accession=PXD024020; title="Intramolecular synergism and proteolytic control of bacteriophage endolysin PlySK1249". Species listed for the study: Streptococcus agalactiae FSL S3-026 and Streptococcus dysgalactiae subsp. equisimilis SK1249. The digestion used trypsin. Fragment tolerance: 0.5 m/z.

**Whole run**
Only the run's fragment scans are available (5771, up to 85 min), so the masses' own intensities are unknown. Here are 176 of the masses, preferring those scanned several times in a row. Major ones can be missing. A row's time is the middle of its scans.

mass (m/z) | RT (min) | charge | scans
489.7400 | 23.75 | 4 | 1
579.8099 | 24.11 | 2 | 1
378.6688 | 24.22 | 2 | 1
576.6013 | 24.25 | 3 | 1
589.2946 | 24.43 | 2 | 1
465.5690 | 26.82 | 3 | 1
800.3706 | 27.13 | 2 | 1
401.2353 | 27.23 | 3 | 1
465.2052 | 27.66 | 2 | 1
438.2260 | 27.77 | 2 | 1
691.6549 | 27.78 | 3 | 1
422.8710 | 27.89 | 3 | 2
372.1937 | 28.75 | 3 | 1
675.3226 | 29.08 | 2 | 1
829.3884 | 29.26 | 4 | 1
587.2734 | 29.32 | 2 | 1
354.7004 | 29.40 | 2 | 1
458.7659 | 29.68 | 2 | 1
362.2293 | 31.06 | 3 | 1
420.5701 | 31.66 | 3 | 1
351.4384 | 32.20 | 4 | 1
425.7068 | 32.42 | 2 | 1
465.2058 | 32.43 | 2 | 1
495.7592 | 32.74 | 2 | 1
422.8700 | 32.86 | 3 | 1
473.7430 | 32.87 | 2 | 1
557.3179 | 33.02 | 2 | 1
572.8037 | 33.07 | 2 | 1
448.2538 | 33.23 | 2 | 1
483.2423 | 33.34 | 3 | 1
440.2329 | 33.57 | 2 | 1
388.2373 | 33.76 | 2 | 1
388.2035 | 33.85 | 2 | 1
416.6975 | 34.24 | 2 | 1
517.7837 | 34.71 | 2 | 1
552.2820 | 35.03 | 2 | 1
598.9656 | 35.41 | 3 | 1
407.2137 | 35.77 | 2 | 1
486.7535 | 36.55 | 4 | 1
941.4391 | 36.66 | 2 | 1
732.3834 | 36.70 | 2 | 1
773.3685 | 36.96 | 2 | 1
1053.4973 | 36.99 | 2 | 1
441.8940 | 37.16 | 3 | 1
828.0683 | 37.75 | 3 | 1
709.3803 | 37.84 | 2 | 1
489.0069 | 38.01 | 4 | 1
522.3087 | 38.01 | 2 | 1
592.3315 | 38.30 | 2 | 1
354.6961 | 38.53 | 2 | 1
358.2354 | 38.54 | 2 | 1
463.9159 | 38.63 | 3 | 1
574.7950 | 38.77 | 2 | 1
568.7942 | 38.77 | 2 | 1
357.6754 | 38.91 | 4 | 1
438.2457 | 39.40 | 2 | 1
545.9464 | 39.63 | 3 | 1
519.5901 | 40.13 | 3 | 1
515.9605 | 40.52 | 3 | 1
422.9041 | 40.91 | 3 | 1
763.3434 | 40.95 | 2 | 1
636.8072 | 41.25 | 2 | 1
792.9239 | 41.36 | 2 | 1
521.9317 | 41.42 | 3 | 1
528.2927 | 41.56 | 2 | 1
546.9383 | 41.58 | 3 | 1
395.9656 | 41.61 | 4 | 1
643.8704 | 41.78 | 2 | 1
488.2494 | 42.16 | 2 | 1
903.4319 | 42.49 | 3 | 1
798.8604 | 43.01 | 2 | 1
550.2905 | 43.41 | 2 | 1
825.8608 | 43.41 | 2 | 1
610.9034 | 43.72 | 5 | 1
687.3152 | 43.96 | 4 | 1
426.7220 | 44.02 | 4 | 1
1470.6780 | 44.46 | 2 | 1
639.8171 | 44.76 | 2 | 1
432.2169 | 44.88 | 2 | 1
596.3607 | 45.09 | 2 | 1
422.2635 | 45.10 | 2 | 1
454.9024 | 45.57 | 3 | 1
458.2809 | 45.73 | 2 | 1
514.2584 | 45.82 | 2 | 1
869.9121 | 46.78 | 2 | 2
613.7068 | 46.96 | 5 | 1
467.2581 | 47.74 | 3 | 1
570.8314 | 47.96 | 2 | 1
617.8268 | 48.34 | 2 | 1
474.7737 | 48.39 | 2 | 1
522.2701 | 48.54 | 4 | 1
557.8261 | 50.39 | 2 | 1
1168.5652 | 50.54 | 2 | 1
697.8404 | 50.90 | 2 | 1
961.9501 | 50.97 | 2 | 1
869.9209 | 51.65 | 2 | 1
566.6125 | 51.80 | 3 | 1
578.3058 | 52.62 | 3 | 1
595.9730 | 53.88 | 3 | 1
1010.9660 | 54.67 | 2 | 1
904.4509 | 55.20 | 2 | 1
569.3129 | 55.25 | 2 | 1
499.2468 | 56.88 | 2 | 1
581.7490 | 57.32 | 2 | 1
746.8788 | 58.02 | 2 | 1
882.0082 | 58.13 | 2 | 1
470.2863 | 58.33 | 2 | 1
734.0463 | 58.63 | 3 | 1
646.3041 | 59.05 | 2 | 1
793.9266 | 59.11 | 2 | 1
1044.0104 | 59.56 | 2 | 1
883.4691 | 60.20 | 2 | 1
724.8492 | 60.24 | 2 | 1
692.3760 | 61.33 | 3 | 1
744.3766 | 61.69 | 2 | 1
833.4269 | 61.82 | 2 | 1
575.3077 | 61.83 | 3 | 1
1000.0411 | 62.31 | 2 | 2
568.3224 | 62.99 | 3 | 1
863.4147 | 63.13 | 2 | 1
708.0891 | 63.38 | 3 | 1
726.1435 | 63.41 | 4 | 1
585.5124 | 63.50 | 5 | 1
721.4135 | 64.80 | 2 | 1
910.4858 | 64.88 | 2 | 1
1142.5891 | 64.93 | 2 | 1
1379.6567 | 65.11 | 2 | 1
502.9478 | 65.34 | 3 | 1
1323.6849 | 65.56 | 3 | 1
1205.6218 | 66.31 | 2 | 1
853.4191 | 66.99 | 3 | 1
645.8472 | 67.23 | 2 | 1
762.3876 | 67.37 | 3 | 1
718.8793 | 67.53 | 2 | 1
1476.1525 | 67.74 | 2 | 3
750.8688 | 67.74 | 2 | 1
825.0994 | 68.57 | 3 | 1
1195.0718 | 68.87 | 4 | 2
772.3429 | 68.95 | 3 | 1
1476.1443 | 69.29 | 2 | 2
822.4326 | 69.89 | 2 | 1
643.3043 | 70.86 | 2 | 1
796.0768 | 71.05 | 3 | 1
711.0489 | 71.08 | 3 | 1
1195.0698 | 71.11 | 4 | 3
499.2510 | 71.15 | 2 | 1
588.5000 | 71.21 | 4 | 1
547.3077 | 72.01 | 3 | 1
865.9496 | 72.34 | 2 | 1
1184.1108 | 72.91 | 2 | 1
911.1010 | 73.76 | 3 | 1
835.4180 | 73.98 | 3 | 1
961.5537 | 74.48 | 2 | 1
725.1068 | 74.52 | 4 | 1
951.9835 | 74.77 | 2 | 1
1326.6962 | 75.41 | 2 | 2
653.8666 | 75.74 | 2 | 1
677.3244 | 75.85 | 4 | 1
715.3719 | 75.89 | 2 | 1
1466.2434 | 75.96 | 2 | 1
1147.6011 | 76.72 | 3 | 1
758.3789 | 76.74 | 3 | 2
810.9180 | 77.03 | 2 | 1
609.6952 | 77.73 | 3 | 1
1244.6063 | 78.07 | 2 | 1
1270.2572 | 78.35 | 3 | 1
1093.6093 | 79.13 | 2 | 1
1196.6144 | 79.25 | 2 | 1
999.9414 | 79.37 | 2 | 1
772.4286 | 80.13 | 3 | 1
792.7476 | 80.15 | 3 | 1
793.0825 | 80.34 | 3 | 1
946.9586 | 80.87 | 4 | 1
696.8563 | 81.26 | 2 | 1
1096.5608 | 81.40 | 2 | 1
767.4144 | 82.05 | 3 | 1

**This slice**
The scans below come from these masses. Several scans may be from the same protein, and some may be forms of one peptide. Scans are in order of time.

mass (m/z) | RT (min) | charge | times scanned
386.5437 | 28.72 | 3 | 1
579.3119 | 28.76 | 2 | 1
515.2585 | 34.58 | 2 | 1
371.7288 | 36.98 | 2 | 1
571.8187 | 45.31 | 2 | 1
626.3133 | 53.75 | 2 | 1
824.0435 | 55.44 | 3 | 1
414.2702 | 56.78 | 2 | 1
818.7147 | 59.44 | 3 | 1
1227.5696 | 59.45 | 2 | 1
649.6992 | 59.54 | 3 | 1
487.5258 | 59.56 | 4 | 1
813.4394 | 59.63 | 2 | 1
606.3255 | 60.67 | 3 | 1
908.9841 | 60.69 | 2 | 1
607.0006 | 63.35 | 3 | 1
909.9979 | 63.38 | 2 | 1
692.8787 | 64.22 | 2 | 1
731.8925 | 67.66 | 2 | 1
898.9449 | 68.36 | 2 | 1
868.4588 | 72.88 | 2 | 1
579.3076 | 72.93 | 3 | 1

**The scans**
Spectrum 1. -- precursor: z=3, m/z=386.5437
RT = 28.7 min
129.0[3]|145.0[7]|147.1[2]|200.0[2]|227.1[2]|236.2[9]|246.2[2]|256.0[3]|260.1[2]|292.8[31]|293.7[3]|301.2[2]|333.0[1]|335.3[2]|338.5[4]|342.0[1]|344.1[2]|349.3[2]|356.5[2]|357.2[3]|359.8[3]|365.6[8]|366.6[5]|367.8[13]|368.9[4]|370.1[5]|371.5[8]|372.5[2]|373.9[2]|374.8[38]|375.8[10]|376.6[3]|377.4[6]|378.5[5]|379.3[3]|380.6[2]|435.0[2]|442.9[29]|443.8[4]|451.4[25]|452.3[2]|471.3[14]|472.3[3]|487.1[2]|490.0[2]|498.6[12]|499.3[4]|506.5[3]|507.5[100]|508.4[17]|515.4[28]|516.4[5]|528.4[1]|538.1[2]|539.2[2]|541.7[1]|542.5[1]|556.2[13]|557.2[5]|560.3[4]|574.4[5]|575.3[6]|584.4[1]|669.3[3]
Assignment: GSENGELPVKK, 99%
What each peak is: 507.5 -> y9++; 292.8 -> y5++; 442.9 -> y8++; 471.3 -> y4+; 367.8 -> y10+++; 556.2 -> b6-H2O+; 498.6 -> y9-H2O++; 236.2 -> y4++; 145.0 -> b2+; 370.1 -> b4-H2O+; 472.3 -> y4+ 13C; 506.5 -> b10++

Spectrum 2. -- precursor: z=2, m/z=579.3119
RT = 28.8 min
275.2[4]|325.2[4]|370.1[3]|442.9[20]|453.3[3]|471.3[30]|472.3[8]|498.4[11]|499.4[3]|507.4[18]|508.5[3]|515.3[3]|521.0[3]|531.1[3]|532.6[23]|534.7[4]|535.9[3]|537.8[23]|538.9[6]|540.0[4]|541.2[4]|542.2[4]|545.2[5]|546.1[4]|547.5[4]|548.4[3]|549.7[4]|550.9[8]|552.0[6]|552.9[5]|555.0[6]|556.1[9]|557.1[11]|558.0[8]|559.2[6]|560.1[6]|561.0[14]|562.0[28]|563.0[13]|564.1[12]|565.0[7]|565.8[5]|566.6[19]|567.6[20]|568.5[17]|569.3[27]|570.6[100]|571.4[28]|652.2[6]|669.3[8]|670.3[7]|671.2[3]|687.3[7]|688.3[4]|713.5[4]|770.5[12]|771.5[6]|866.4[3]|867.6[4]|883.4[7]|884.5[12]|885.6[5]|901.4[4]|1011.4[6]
The same neutral mass as scan 1, at another charge and at about the same time. Recurring here: scan 1's y4+, y8++ and y9++.
Assignment: GSENGELPVKK, 99%
What each peak is: 570.6 -> p-H2O++; 471.3 -> y4+; 442.9 -> y8++; 507.4 -> y9++; 770.5 -> y7+; 884.5 -> y8+; 557.1 -> b6-NH3+; 556.1 -> b6-H2O+; 472.3 -> y4+ 13C; 669.3 -> b7-H2O+; 883.4 -> b9+; 687.3 -> b7+; 771.5 -> y7+ 13C; 1011.4 -> b10+; 885.6 -> y8+ 13C; 275.2 -> y2+; 713.5 -> y6+; 867.6 -> y8-NH3+; 688.3 -> b7+ 13C; 370.1 -> b4-H2O+; 453.3 -> y4-H2O+

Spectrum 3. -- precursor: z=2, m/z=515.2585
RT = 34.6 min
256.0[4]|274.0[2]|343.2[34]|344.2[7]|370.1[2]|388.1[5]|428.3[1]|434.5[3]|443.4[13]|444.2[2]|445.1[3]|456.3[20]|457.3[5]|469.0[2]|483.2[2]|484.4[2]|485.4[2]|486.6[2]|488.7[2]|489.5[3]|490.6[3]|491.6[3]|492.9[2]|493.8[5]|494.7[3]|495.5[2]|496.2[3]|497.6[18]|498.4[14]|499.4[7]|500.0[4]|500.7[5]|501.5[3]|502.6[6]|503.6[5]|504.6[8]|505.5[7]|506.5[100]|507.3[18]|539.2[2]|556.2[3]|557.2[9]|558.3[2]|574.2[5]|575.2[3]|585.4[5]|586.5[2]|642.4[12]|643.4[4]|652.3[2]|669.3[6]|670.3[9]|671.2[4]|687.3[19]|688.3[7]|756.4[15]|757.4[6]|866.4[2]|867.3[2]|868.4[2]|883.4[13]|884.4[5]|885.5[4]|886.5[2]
Compared with scan 2, this peptide measures about 128.11 Da lighter. The peaks in common include scan 2's b7+ and b9+. Moved by the same mass, divided by the ion's charge: scan 2's y4+ to 343.2 (y3+ here), y6+ to 585.4 (y5+ here), y7+ to 642.4 (y6+ here), y8+ to 756.4 (y7+ here), y9++ to 443.4 (y8++ here).
Assignment: GSENGELPVK, 90%
What each peak is: 506.5 -> p-H2O++; 343.2 -> y3+; 456.3 -> y4+; 687.3 -> b7+; 756.4 -> y7+; 443.4 -> y8++; 883.4 -> b9+; 642.4 -> y6+; 670.3 -> b7-NH3+; 557.2 -> b6-NH3+; 688.3 -> b7+ 13C; 757.4 -> y7+ 13C; 669.3 -> b7-H2O+; 457.3 -> y4+ 13C; 884.4 -> b9+ 13C; 388.1 -> b4+; 574.2 -> b6+; 585.4 -> y5+; 643.4 -> y6+ 13C; 256.0 -> b3-H2O+; 671.2 -> b7-NH3+ 13C; 445.1 -> b5+; 556.2 -> b6-H2O+; 868.4 -> y8-NH3+; 866.4 -> b9-NH3+; 558.3 -> b6-NH3+ 13C; 586.5 -> y5+ 13C; 867.3 -> b9-NH3+ 13C

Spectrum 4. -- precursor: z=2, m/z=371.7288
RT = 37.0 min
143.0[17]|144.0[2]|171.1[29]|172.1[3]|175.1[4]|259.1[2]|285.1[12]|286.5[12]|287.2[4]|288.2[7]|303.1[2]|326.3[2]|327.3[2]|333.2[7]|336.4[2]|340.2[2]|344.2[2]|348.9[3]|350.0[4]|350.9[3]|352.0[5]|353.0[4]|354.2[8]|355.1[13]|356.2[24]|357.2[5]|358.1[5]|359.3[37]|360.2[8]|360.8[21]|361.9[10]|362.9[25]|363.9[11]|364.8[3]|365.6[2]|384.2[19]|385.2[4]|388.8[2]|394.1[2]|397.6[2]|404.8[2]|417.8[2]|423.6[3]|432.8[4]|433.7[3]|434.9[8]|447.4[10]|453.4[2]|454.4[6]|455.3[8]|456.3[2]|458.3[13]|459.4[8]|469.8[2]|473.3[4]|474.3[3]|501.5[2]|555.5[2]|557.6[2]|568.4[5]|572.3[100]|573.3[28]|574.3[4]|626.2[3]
Assignment: AVNVALR, 85%
What each peak is: 572.3 -> y5+; 359.3 -> y3+; 171.1 -> b2+; 573.3 -> y5+ 13C; 362.9 -> p-H2O++; 356.2 -> a4+; 384.2 -> b4+; 143.0 -> a2+; 458.3 -> y4+; 285.1 -> b3+; 455.3 -> b5+; 360.2 -> y3+ 13C; 288.2 -> y2+; 568.4 -> b6+; 175.1 -> y1+; 385.2 -> b4+ 13C; 456.3 -> b5+ 13C

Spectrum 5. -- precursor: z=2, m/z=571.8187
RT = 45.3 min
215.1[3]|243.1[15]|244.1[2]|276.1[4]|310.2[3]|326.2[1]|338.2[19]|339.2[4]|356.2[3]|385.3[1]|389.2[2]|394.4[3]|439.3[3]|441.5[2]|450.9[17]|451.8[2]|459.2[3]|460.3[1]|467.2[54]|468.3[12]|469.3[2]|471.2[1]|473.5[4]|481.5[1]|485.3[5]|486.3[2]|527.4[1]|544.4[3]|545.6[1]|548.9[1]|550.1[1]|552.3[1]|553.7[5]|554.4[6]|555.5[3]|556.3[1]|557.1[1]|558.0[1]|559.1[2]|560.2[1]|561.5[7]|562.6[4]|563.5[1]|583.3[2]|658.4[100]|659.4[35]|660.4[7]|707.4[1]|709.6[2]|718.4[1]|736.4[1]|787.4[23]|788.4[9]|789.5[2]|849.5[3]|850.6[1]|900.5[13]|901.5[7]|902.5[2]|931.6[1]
Assignment: EIIEPTAIEK, 99%
What each peak is: 658.4 -> y6+; 467.2 -> b4-H2O+; 659.4 -> y6+ 13C; 787.4 -> y7+; 338.2 -> b3-H2O+; 450.9 -> y8++; 243.1 -> b2+; 900.5 -> y8+; 468.3 -> b4-H2O+ 13C; 788.4 -> y7+ 13C; 561.5 -> y5+; 901.5 -> y8+ 13C; 554.4 -> a5+; 485.3 -> b4+; 276.1 -> y2+; 849.5 -> b8-H2O+; 215.1 -> a2+; 356.2 -> b3+; 394.4 -> y7++; 544.4 -> y5-NH3+; 486.3 -> b4+ 13C; 850.6 -> b8-H2O+ 13C; 545.6 -> y5-NH3+ 13C

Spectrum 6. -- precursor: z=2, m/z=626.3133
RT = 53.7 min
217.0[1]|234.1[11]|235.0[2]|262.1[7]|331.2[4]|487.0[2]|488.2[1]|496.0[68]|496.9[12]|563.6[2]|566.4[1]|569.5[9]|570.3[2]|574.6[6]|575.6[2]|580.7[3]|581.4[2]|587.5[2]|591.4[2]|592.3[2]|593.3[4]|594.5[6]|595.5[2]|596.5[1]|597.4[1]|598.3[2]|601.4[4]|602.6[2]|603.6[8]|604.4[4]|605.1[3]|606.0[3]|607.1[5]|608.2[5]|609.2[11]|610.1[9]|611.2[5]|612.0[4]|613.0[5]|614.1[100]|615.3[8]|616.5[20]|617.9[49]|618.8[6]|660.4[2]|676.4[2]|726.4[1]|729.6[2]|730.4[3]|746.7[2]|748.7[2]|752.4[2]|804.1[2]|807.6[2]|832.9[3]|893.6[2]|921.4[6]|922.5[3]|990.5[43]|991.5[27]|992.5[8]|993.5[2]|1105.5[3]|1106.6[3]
Assignment: NFPYHFDALK, 99%
What each peak is: 496.0 -> y8++; 990.5 -> y8+; 991.5 -> y8+ 13C; 234.1 -> a2+; 569.5 -> y9++; 262.1 -> b2+; 921.4 -> b7+; 593.3 -> y5+; 730.4 -> y6+; 922.5 -> b7+ 13C; 1105.5 -> b9+

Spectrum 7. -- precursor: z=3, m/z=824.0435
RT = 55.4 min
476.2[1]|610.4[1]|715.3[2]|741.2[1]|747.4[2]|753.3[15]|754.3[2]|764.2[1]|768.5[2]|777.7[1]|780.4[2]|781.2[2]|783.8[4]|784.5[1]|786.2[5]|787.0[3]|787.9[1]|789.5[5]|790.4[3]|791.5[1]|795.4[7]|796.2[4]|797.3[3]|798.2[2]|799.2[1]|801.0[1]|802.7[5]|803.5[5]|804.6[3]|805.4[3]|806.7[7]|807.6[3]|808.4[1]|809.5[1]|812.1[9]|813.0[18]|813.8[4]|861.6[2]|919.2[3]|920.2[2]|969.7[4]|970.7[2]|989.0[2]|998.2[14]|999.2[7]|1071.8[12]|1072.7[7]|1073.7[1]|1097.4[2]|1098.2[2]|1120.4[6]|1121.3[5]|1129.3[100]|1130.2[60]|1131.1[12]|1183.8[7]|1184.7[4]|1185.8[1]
Assignment: NVDM[+15.9949]GTDVYFTTTTGQIYHYK, 90%
What each peak is: 1129.3 -> y19++; 753.3 -> y19+++; 998.2 -> y17++; 1071.8 -> y18++; 812.1 -> y13++; 969.7 -> y16++; 919.2 -> y15++

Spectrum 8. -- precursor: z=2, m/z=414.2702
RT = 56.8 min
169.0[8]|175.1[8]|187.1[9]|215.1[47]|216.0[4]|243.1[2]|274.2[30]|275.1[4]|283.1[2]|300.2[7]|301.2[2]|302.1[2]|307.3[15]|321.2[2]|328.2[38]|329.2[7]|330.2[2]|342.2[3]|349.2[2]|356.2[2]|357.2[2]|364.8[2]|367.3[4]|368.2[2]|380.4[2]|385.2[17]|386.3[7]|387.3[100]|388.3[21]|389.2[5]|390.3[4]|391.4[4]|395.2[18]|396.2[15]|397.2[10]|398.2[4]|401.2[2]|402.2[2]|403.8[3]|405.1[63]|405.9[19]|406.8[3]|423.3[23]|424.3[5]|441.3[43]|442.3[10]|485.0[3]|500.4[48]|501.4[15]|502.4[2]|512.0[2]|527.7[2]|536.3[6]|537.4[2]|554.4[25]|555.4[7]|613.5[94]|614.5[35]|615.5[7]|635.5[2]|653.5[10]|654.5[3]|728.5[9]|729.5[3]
Assignment: VDLLIVR, 99%
What each peak is: 387.3 -> y3+; 613.5 -> y5+; 405.1 -> p-H2O++; 500.4 -> y4+; 215.1 -> b2+; 441.3 -> b4+; 328.2 -> b3+; 614.5 -> y5+ 13C; 274.2 -> y2+; 554.4 -> b5+; 423.3 -> b4-H2O+; 388.3 -> y3+ 13C; 307.3 -> y5++; 501.4 -> y4+ 13C; 653.5 -> b6+; 442.3 -> b4+ 13C; 187.1 -> a2+; 728.5 -> y6+; 175.1 -> y1+; 300.2 -> a3+; 555.4 -> b5+ 13C; 536.3 -> b5-H2O+; 424.3 -> b4-H2O+ 13C; 729.5 -> y6+ 13C; 654.5 -> b6+ 13C; 364.8 -> y6++; 537.4 -> b5-H2O+ 13C

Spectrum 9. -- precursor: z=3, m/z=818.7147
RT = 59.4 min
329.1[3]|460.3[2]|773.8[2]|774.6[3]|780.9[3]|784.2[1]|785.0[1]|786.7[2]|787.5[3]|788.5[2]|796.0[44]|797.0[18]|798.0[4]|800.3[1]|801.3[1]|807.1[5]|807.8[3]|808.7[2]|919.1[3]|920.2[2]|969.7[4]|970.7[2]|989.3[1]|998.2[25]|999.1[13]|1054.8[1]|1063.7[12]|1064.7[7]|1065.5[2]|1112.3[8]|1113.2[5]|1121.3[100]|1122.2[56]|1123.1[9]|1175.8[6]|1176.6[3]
Compared with scan 7, the neutral mass is about 15.99 Da lighter. Recurring here: that scan's y15++, y16++ and y17++. Shifted by that mass, divided by the ion's charge: that scan's y18++ to 1063.7, y19++ to 1121.3.
Assignment: NVDMGTDVYFTTTTGQIYHYK, 90%
What each peak is: 1121.3 -> y19++; 998.2 -> y17++; 1063.7 -> y18++; 1112.3 -> y19-H2O++ or y19-NH3++; 969.7 -> y16++; 329.1 -> b3+; 919.1 -> y15++; 780.9 -> y20+++

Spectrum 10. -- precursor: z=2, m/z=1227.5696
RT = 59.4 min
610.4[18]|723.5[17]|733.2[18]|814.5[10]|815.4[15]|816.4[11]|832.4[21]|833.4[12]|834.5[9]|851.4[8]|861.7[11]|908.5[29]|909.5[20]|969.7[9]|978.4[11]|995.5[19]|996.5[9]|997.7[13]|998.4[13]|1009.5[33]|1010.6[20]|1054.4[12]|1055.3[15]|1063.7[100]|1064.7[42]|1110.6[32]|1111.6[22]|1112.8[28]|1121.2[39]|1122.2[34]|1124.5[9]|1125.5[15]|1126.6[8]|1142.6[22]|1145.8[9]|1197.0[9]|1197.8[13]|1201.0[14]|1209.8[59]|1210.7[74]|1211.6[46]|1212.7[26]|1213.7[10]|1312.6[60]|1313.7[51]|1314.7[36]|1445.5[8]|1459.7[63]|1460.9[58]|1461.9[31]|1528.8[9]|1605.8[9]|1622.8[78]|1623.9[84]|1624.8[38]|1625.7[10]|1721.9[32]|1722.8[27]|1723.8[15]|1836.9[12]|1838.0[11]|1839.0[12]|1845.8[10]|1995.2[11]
Same neutral mass as scan 9, in a different charge state and at about the same time. Shared peaks include that scan's y16++, y18++ and y19++.
Assignment: NVDMGTDVYFTTTTGQIYHYK, 99%
What each peak is: 1063.7 -> y18++; 1623.9 -> y13+ 13C; 1622.8 -> y13+; 1459.7 -> y12+; 1312.6 -> y11+; 1460.9 -> y12+ 13C; 1313.7 -> y11+ 13C; 1211.6 -> y10+; 1121.2 -> y19++; 1009.5 -> y8+; 1721.9 -> y14+; 1110.6 -> y9+; 908.5 -> y7+; 1722.8 -> y14+ 13C; 1212.7 -> y10+ 13C; 1142.6 -> b10+; 1111.6 -> y9+ 13C; 832.4 -> b8+; 1010.6 -> y8+ 13C; 909.5 -> y7+ 13C; 995.5 -> b9+; 610.4 -> y4+; 733.2 -> b7+; 723.5 -> y5+; 815.4 -> b8-NH3+; 1125.5 -> b10-NH3+; 1836.9 -> y15+; 1838.0 -> y15+ 13C; 861.7 -> y14++; 978.4 -> b9-NH3+; 814.5 -> b8-H2O+; 969.7 -> y16++; 996.5 -> b9+ 13C; 1605.8 -> y13-NH3+; 1124.5 -> b10-H2O+; 1126.6 -> b10-NH3+ 13C; 851.4 -> y6+

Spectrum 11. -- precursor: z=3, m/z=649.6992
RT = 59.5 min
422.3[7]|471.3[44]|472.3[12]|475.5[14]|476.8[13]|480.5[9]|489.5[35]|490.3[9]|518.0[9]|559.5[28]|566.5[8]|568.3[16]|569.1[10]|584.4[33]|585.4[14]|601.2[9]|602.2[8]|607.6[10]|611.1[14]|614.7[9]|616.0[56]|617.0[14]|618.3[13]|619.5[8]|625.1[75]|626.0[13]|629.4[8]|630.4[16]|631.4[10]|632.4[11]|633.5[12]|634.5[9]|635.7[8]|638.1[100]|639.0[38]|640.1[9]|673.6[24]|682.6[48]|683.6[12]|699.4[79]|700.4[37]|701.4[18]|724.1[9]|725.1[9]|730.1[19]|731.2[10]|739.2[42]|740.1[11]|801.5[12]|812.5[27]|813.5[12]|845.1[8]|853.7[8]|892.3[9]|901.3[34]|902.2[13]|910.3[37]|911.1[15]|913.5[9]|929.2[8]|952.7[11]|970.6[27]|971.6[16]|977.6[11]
Assignment: KLDKTDYLGTLDIPNLK, 99%
What each peak is: 699.4 -> y6+; 625.1 -> b11++; 616.0 -> b11-H2O++; 682.6 -> b12++; 471.3 -> y4+; 739.2 -> b13++; 910.3 -> y16++; 700.4 -> y6+ 13C; 489.5 -> b8++; 901.3 -> b16++; 584.4 -> y5+; 812.5 -> y7+; 970.6 -> y9+; 971.6 -> y9+ 13C; 585.4 -> y5+ 13C; 813.5 -> y7+ 13C; 472.3 -> y4+ 13C; 977.6 -> b8+; 913.5 -> y8+; 518.0 -> b9++; 853.7 -> y15++; 566.5 -> y5-H2O+

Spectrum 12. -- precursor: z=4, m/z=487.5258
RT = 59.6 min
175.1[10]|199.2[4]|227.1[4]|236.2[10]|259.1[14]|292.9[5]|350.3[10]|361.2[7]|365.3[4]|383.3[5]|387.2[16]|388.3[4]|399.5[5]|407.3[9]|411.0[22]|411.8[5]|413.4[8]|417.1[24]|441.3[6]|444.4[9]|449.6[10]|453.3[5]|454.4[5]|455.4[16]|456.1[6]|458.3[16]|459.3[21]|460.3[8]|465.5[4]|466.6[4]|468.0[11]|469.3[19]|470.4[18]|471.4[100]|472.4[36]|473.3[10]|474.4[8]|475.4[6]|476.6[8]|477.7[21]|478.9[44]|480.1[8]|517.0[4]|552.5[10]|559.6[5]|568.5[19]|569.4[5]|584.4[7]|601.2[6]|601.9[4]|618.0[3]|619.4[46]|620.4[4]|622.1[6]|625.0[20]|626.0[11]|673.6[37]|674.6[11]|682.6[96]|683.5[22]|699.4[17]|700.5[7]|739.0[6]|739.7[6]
Same neutral mass as scan 11, at another charge and at about the same time. The peaks in common include scan 11's b11++, b12++, b13++, y4+, y5+ and y6+.
Assignment: KLDKTDYLGTLDIPNLK, 90%
What each peak is: 471.4 -> y4+; 682.6 -> b12++; 673.6 -> b12-H2O++; 472.4 -> y4+ 13C; 417.1 -> b11+++; 625.0 -> b11++; 568.5 -> b10++; 699.4 -> y6+; 350.3 -> y6++; 236.2 -> y4++; 700.5 -> y6+ 13C; 584.4 -> y5+; 739.0 -> b13++; 453.3 -> y4-H2O+

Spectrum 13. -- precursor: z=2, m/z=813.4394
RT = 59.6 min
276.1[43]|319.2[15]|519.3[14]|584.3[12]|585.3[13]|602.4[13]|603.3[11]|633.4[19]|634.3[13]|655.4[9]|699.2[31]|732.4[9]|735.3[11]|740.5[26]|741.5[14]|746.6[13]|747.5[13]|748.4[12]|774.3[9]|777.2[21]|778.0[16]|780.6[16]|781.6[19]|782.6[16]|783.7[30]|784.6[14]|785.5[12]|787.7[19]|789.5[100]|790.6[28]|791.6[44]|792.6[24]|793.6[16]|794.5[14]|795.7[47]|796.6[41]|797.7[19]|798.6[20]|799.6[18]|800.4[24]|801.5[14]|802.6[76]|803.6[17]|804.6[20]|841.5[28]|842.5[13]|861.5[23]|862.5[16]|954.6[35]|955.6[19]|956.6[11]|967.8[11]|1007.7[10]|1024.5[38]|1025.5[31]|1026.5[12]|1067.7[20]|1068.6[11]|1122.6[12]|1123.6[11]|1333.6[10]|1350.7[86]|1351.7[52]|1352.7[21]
Assignment: NDSELILTHVIDTR, 90%
What each peak is: 1350.7 -> b12+; 1351.7 -> b12+ 13C; 276.1 -> y2+; 954.6 -> y8+; 699.2 -> y12++; 841.5 -> y7+; 740.5 -> y6+; 804.6 -> p-H2O++; 1067.7 -> y9+; 955.6 -> y8+ 13C; 741.5 -> y6+ 13C; 842.5 -> y7+ 13C; 1122.6 -> b10+; 1068.6 -> y9+ 13C; 1333.6 -> b12-NH3+; 655.4 -> y11++ or b6-NH3+

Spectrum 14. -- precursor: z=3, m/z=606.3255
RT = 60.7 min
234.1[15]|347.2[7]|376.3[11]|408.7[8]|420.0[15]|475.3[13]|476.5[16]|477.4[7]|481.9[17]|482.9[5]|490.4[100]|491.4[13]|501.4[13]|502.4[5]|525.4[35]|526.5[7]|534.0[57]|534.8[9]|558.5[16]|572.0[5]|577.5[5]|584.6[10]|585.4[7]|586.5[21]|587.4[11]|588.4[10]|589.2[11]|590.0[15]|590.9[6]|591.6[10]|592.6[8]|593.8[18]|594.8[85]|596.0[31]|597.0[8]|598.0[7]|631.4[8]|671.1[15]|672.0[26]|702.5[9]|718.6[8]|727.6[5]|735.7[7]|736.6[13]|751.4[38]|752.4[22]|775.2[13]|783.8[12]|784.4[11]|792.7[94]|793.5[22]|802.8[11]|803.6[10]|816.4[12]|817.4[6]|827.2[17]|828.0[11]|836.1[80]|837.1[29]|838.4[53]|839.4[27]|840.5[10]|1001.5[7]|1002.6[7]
Assignment: LHLPVAANYSFEQLSK, 99%
What each peak is: 490.4 -> b9++; 792.7 -> b14++; 836.1 -> b15++; 534.0 -> b10++; 838.4 -> y7+; 751.4 -> y6+; 839.4 -> y7+ 13C; 672.0 -> b12++; 752.4 -> y6+ 13C; 593.8 -> y10++; 558.5 -> y9++; 234.1 -> y2+; 475.3 -> y4+; 501.4 -> y8++; 816.4 -> b8+; 376.3 -> y6++; 702.5 -> b7+; 408.7 -> b8++; 631.4 -> b6+; 347.2 -> y3+; 1001.5 -> y8+; 735.7 -> b13++; 817.4 -> b8+ 13C

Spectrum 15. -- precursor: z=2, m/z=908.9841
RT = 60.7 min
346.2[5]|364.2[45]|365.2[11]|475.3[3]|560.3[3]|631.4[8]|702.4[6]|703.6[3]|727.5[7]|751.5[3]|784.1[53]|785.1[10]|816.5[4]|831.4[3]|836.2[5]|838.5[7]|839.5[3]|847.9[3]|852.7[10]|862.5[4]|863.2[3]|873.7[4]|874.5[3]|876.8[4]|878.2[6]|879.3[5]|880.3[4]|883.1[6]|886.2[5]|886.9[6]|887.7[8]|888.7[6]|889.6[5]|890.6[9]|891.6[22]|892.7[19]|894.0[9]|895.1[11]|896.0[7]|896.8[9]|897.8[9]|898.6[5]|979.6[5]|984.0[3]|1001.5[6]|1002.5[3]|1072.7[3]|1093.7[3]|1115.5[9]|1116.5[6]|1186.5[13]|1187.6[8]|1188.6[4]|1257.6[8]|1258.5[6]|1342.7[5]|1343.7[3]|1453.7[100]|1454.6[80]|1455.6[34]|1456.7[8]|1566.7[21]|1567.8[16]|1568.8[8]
The same neutral mass as scan 14, in a different charge state and at about the same time. Recurring here: that scan's b6+, b7+, b8+, y4+, y7+ and y8+.
Assignment: LHLPVAANYSFEQLSK, 99%
What each peak is: 1453.7 -> y13+; 1454.6 -> y13+ 13C; 784.1 -> y14++; 364.2 -> b3+; 1566.7 -> y14+; 1567.8 -> y14+ 13C; 1186.5 -> y10+; 365.2 -> b3+ 13C; 852.7 -> y15++; 1115.5 -> y9+; 1257.6 -> y11+; 1187.6 -> y10+ 13C; 631.4 -> b6+; 838.5 -> y7+; 702.4 -> b7+; 1258.5 -> y11+ 13C; 1001.5 -> y8+; 1116.5 -> y9+ 13C; 979.6 -> b9+; 346.2 -> b3-H2O+; 1342.7 -> b12+; 816.5 -> b8+; 1002.5 -> y8+ 13C; 1343.7 -> b12+ 13C; 703.6 -> b7+ 13C; 560.3 -> b5+; 475.3 -> y4+; 839.5 -> y7+ 13C

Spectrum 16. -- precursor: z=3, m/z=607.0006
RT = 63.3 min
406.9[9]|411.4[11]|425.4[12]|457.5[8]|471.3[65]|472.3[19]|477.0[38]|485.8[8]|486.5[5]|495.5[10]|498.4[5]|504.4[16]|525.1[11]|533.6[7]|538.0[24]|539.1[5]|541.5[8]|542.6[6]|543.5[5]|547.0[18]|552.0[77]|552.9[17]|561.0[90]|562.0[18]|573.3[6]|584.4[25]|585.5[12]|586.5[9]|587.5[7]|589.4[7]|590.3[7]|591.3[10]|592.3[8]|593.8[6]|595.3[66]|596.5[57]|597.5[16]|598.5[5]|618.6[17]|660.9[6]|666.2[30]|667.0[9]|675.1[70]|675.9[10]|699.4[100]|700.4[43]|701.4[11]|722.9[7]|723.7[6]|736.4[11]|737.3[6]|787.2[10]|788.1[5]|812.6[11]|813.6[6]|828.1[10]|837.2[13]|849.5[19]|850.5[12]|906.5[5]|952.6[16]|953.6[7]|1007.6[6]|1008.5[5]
Compared with scan 12, the neutral mass is about 128.09 Da lighter. Shared peaks include that scan's y4+, y5+ and y6+. Moved by the same mass, divided by the ion's charge: that scan's b10++ to 504.4 (b9++ here), b11++ to 561.0 (b10++ here), b12++ to 618.6 (b11++ here), b13++ to 675.1 (b12++ here).
Assignment: LDKTDYLGTLDIPNLK, 99%
What each peak is: 699.4 -> y6+; 561.0 -> b10++; 552.0 -> b10-H2O++; 675.1 -> b12++; 471.3 -> y4+; 700.4 -> y6+ 13C; 584.4 -> y5+; 849.5 -> b7+; 472.3 -> y4+ 13C; 618.6 -> b11++; 504.4 -> b9++; 837.2 -> b15++; 585.5 -> y5+ 13C; 850.5 -> b7+ 13C; 425.4 -> b7++; 736.4 -> b6+; 812.6 -> y7+; 828.1 -> b15-H2O++; 495.5 -> b9-H2O++; 406.9 -> y7++; 457.5 -> y8++; 485.8 -> y9++; 813.6 -> y7+ 13C; 737.3 -> b6+ 13C; 573.3 -> b5+; 1007.6 -> b9+; 906.5 -> b8+

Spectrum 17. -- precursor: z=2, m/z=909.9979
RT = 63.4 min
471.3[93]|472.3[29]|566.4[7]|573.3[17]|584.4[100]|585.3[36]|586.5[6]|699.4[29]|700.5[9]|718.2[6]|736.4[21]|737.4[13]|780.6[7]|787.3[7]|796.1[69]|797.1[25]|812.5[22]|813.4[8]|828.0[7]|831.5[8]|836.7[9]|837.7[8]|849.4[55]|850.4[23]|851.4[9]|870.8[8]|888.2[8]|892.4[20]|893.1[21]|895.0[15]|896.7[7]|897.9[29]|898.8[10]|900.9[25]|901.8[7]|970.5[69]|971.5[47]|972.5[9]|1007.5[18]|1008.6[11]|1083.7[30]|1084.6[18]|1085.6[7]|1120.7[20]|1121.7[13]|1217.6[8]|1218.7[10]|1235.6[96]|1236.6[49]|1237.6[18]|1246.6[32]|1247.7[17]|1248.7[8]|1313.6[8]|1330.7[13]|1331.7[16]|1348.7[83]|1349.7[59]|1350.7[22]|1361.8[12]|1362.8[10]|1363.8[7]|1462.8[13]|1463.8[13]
Same neutral mass as scan 16, in a different charge state and at about the same time. Shared peaks include that scan's b5+, b6+, b7+, b9+, y4+, y5+, y6+ and y7+.
Assignment: LDKTDYLGTLDIPNLK, 99%
What each peak is: 584.4 -> y5+; 1235.6 -> b11+; 471.3 -> y4+; 1348.7 -> b12+; 796.1 -> y14++; 970.5 -> y9+; 1349.7 -> b12+ 13C; 849.4 -> b7+; 1236.6 -> b11+ 13C; 971.5 -> y9+ 13C; 585.3 -> y5+ 13C; 1246.6 -> y11+; 1083.7 -> y10+; 699.4 -> y6+; 472.3 -> y4+ 13C; 900.9 -> p-H2O++; 850.4 -> b7+ 13C; 812.5 -> y7+; 736.4 -> b6+; 1120.7 -> b10+; 1084.6 -> y10+ 13C; 1007.5 -> b9+; 1247.7 -> y11+ 13C; 573.3 -> b5+; 1331.7 -> b12-NH3+; 1463.8 -> y13+ 13C; 1330.7 -> b12-H2O+; 737.4 -> b6+ 13C; 1462.8 -> y13+; 1121.7 -> b10+ 13C; 1361.8 -> y12+; 1008.6 -> b9+ 13C; 1362.8 -> y12+ 13C; 1218.7 -> b11-NH3+; 700.5 -> y6+ 13C; 1217.6 -> b11-H2O+; 813.4 -> y7+ 13C; 831.5 -> b7-H2O+; 566.4 -> y5-H2O+; 828.0 -> b15-H2O++; 780.6 -> b14++; 718.2 -> b6-H2O+

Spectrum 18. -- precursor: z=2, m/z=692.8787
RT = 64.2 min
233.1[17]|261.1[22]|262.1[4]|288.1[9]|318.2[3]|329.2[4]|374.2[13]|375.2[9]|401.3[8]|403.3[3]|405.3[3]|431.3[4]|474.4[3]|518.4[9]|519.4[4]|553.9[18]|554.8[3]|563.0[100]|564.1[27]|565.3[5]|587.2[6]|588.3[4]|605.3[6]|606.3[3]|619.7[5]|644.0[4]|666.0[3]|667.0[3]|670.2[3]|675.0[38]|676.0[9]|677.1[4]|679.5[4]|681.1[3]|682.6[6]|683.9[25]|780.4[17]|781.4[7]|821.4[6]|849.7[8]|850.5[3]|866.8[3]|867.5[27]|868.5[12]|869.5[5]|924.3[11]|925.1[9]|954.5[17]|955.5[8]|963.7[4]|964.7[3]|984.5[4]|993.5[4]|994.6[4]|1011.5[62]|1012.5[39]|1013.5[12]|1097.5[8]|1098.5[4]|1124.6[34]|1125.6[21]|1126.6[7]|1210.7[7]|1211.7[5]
Assignment: FLIGSSSEYILR, 99%
What each peak is: 563.0 -> y10++; 1011.5 -> y9+; 1012.5 -> y9+ 13C; 1124.6 -> y10+; 867.5 -> y7+; 683.9 -> p-H2O++; 261.1 -> b2+; 1125.6 -> y10+ 13C; 553.9 -> y10-H2O++; 780.4 -> y6+; 954.5 -> y8+; 233.1 -> a2+; 374.2 -> b3+; 868.5 -> y7+ 13C; 518.4 -> b5+; 288.1 -> y2+; 955.5 -> y8+ 13C; 401.3 -> y3+; 1097.5 -> b10+; 781.4 -> y6+ 13C; 1210.7 -> b11+; 587.2 -> b6-H2O+; 605.3 -> b6+; 821.4 -> b8+; 1211.7 -> b11+ 13C; 1098.5 -> b10+ 13C; 431.3 -> b4+; 984.5 -> b9+; 519.4 -> b5+ 13C; 993.5 -> y9-H2O+; 606.3 -> b6+ 13C; 403.3 -> a4+

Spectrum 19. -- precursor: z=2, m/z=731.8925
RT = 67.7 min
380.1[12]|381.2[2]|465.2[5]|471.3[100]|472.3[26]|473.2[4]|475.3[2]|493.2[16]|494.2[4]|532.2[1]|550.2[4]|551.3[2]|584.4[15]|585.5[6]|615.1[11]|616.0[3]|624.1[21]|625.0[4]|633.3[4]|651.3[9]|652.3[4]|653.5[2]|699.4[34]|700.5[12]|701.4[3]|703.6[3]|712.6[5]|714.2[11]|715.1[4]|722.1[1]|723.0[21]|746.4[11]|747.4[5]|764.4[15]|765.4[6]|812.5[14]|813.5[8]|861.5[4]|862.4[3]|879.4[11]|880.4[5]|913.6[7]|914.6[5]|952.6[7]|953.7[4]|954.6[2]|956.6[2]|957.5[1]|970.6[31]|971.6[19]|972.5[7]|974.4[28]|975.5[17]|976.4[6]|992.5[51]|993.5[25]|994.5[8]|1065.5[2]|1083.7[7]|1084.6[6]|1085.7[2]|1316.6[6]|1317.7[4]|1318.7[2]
Relative to scan 16, the neutral mass is about 356.21 Da lighter. The peaks in common include scan 16's y4+, y5+, y6+ and y7+. Moved by the same mass: scan 16's b6+ to 380.1 (b3+ here), b7+ to 493.2 (b4+ here), b8+ to 550.2 (b5+ here), b9+ to 651.3 (b6+ here).
Assignment: TDYLGTLDIPNLK, 99%
What each peak is: 471.3 -> y4+; 992.5 -> b9+; 699.4 -> y6+; 970.6 -> y9+; 974.4 -> b9-H2O+; 472.3 -> y4+ 13C; 993.5 -> b9+ 13C; 624.1 -> y11++; 723.0 -> p-H2O++; 971.6 -> y9+ 13C; 975.5 -> b9-H2O+ 13C; 493.2 -> b4+; 764.4 -> b7+; 584.4 -> y5+; 812.5 -> y7+; 380.1 -> b3+; 700.5 -> y6+ 13C; 879.4 -> b8+; 746.4 -> b7-H2O+; 615.1 -> y11-H2O++; 651.3 -> b6+; 813.5 -> y7+ 13C; 1083.7 -> y10+; 952.6 -> y9-H2O+; 913.6 -> y8+; 585.5 -> y5+ 13C; 765.4 -> b7+ 13C; 1084.6 -> y10+ 13C; 1316.6 -> b12+; 747.4 -> b7-H2O+ 13C; 914.6 -> y8+ 13C; 465.2 -> a4+; 880.4 -> b8+ 13C; 1317.7 -> b12+ 13C; 550.2 -> b5+; 652.3 -> b6+ 13C; 861.5 -> b8-H2O+; 633.3 -> b6-H2O+; 494.2 -> b4+ 13C; 953.7 -> y9-H2O+ 13C; 862.4 -> b8-H2O+ 13C; 381.2 -> b3+ 13C; 475.3 -> b4-H2O+; 1065.5 -> y10-H2O+; 551.3 -> b5+ 13C; 532.2 -> b5-H2O+

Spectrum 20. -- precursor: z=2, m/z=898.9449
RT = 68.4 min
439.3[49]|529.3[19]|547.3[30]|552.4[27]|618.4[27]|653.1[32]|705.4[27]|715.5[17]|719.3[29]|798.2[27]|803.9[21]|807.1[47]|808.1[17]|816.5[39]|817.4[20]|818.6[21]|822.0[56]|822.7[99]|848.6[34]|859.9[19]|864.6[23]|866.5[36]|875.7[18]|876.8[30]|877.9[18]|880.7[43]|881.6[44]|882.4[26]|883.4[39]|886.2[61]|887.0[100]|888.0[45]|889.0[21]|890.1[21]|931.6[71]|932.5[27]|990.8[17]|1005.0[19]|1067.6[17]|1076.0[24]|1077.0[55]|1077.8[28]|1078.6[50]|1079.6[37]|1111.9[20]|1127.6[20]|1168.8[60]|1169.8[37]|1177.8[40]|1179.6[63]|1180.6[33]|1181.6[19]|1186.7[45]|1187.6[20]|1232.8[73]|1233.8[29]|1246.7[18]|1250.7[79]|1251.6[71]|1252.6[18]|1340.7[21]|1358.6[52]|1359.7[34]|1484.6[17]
Assignment: ALQSFATFDTYIYEK, 99%
What each peak is: 1250.7 -> y10+; 931.6 -> y7+; 1251.6 -> y10+ 13C; 1179.6 -> y9+; 1358.6 -> b12+; 1078.6 -> y8+; 439.3 -> y3+; 807.1 -> y13++; 816.5 -> y6+; 1079.6 -> y8+ 13C; 866.5 -> b8+; 1359.7 -> b12+ 13C; 1180.6 -> y9+ 13C; 547.3 -> b5+; 719.3 -> b7+; 552.4 -> y4+; 932.5 -> y7+ 13C; 618.4 -> b6+; 1340.7 -> b12-H2O+; 817.4 -> y6+ 13C; 529.3 -> b5-H2O+; 1484.6 -> y12+; 715.5 -> y5+

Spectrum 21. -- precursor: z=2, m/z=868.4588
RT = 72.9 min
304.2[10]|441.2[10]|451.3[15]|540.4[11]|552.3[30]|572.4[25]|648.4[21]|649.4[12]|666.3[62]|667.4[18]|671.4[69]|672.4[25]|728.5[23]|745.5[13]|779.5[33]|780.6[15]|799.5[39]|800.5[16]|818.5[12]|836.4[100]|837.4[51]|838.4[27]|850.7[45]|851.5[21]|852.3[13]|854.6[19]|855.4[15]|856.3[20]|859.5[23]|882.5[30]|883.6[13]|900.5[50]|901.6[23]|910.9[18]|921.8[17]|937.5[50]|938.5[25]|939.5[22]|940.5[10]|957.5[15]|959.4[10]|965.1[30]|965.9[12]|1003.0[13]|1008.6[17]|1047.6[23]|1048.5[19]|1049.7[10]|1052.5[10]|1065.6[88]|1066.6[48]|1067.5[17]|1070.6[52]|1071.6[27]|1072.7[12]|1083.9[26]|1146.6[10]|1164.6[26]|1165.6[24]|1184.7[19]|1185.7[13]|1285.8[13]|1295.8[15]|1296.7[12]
Assignment: VDLIMVGATGLNTFER, 99%
What each peak is: 836.4 -> y7+; 1065.6 -> y10+; 671.4 -> b6+; 666.3 -> y5+; 1070.6 -> b11+; 837.4 -> y7+ 13C; 900.5 -> b9+; 937.5 -> y8+; 1066.6 -> y10+ 13C; 799.5 -> b8+; 779.5 -> y6+; 552.3 -> y4+; 882.5 -> b9-H2O+; 1071.6 -> b11+ 13C; 1164.6 -> y11+; 672.4 -> b6+ 13C; 938.5 -> y8+ 13C; 572.4 -> b5+; 1165.6 -> y11+ 13C; 859.5 -> p-H2O++; 901.6 -> b9+ 13C; 1047.6 -> y10-H2O+; 728.5 -> b7+; 648.4 -> y12++ or y5-H2O+; 1184.7 -> b12+; 667.4 -> y5+ 13C; 1008.6 -> y9+; 800.5 -> b8+ 13C; 780.6 -> y6+ 13C; 451.3 -> y3+; 957.5 -> b10+; 1295.8 -> y12+; 1285.8 -> b13+; 883.6 -> b9-H2O+ 13C; 1185.7 -> b12+ 13C; 1296.7 -> y12+ 13C; 1146.6 -> y11-H2O+; 1052.5 -> b11-H2O+; 304.2 -> y2+; 441.2 -> b4+

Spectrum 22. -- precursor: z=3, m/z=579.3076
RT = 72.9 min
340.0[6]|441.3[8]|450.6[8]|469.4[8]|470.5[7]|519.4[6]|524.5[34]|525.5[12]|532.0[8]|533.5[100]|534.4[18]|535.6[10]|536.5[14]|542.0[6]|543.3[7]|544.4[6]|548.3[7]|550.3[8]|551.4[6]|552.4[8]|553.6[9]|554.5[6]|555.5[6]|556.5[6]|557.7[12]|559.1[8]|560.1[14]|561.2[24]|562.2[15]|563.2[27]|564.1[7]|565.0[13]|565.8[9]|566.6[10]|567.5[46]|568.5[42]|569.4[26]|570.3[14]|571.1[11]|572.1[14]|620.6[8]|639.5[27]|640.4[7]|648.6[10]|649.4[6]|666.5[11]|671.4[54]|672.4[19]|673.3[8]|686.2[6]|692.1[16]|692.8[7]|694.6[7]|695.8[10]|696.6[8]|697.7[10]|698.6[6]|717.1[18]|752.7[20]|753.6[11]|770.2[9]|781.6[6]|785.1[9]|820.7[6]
The same neutral mass as scan 21, at another charge and at about the same time. Recurring here: scan 21's b4+, b6+, y4+ and y5+.
Assignment: VDLIMVGATGLNTFER, 90%
What each peak is: 533.5 -> y10++; 671.4 -> b6+; 524.5 -> y10-H2O++; 672.4 -> b6+ 13C; 717.1 -> b14++; 666.5 -> y5+; 648.6 -> y12++; 441.3 -> b4+; 552.4 -> y4+; 469.4 -> y8++

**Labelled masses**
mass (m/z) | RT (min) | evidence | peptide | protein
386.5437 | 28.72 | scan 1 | GSENGELPVKK | Sortase (A0A0H1MYU1)
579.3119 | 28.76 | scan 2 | GSENGELPVKK | Sortase (A0A0H1MYU1)
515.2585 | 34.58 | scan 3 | GSENGELPVK | Sortase (A0A0H1MYU1)
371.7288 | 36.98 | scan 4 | AVNVALR | Universal stress protein (A0A837KZ35)
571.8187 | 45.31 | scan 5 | EIIEPTAIEK | Sortase (A0A0H1MYU1)
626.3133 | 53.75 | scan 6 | NFPYHFDALK | Sortase (A0A0H1MYU1)
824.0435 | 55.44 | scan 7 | NVDM[+15.9949]GTDVYFTTTTGQIYHYK | Sortase (A0A0H1MYU1)
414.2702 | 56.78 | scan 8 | VDLLIVR | Universal stress protein (A0A837KZ35)
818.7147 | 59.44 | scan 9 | NVDMGTDVYFTTTTGQIYHYK | Sortase (A0A0H1MYU1)
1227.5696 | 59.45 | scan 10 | NVDMGTDVYFTTTTGQIYHYK | Sortase (A0A0H1MYU1)
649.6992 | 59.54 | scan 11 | KLDKTDYLGTLDIPNLK | Sortase (A0A0H1MYU1)
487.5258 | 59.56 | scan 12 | KLDKTDYLGTLDIPNLK | Sortase (A0A0H1MYU1)
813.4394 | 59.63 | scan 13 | NDSELILTHVIDTR | Universal stress protein (A0A837KZ35)
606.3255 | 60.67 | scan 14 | LHLPVAANYSFEQLSK | Sortase (A0A0H1MYU1)
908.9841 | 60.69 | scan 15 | LHLPVAANYSFEQLSK | Sortase (A0A0H1MYU1)
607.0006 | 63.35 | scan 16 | LDKTDYLGTLDIPNLK | Sortase (A0A0H1MYU1)
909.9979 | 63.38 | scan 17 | LDKTDYLGTLDIPNLK | Sortase (A0A0H1MYU1)
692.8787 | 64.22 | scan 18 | FLIGSSSEYILR | Universal stress protein (A0A837KZ35)
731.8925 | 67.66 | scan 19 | TDYLGTLDIPNLK | Sortase (A0A0H1MYU1)
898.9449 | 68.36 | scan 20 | ALQSFATFDTYIYEK | Universal stress protein (A0A837KZ35)
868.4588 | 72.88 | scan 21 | VDLIMVGATGLNTFER | Universal stress protein (A0A837KZ35)
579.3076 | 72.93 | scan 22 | VDLIMVGATGLNTFER | Universal stress protein (A0A837KZ35)

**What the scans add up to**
- Scans 1, 2, 3, 5, 6, 7, 9, 10, 11, 12, 14, 15, 16, 17 and 19: 9 peptides of Sortase (NCTC8185_01744, A0A0H1MYU1). These scans cover residues 56-98, 118-148 and 153-162 of its 199 residues.
- Scans 4, 8, 13, 18, 20, 21 and 22: 6 peptides of Universal stress protein (WA04_06670, A0A837KZ35). These scans cover residues 25-60, 107-134 and 138-144 of its 150 residues.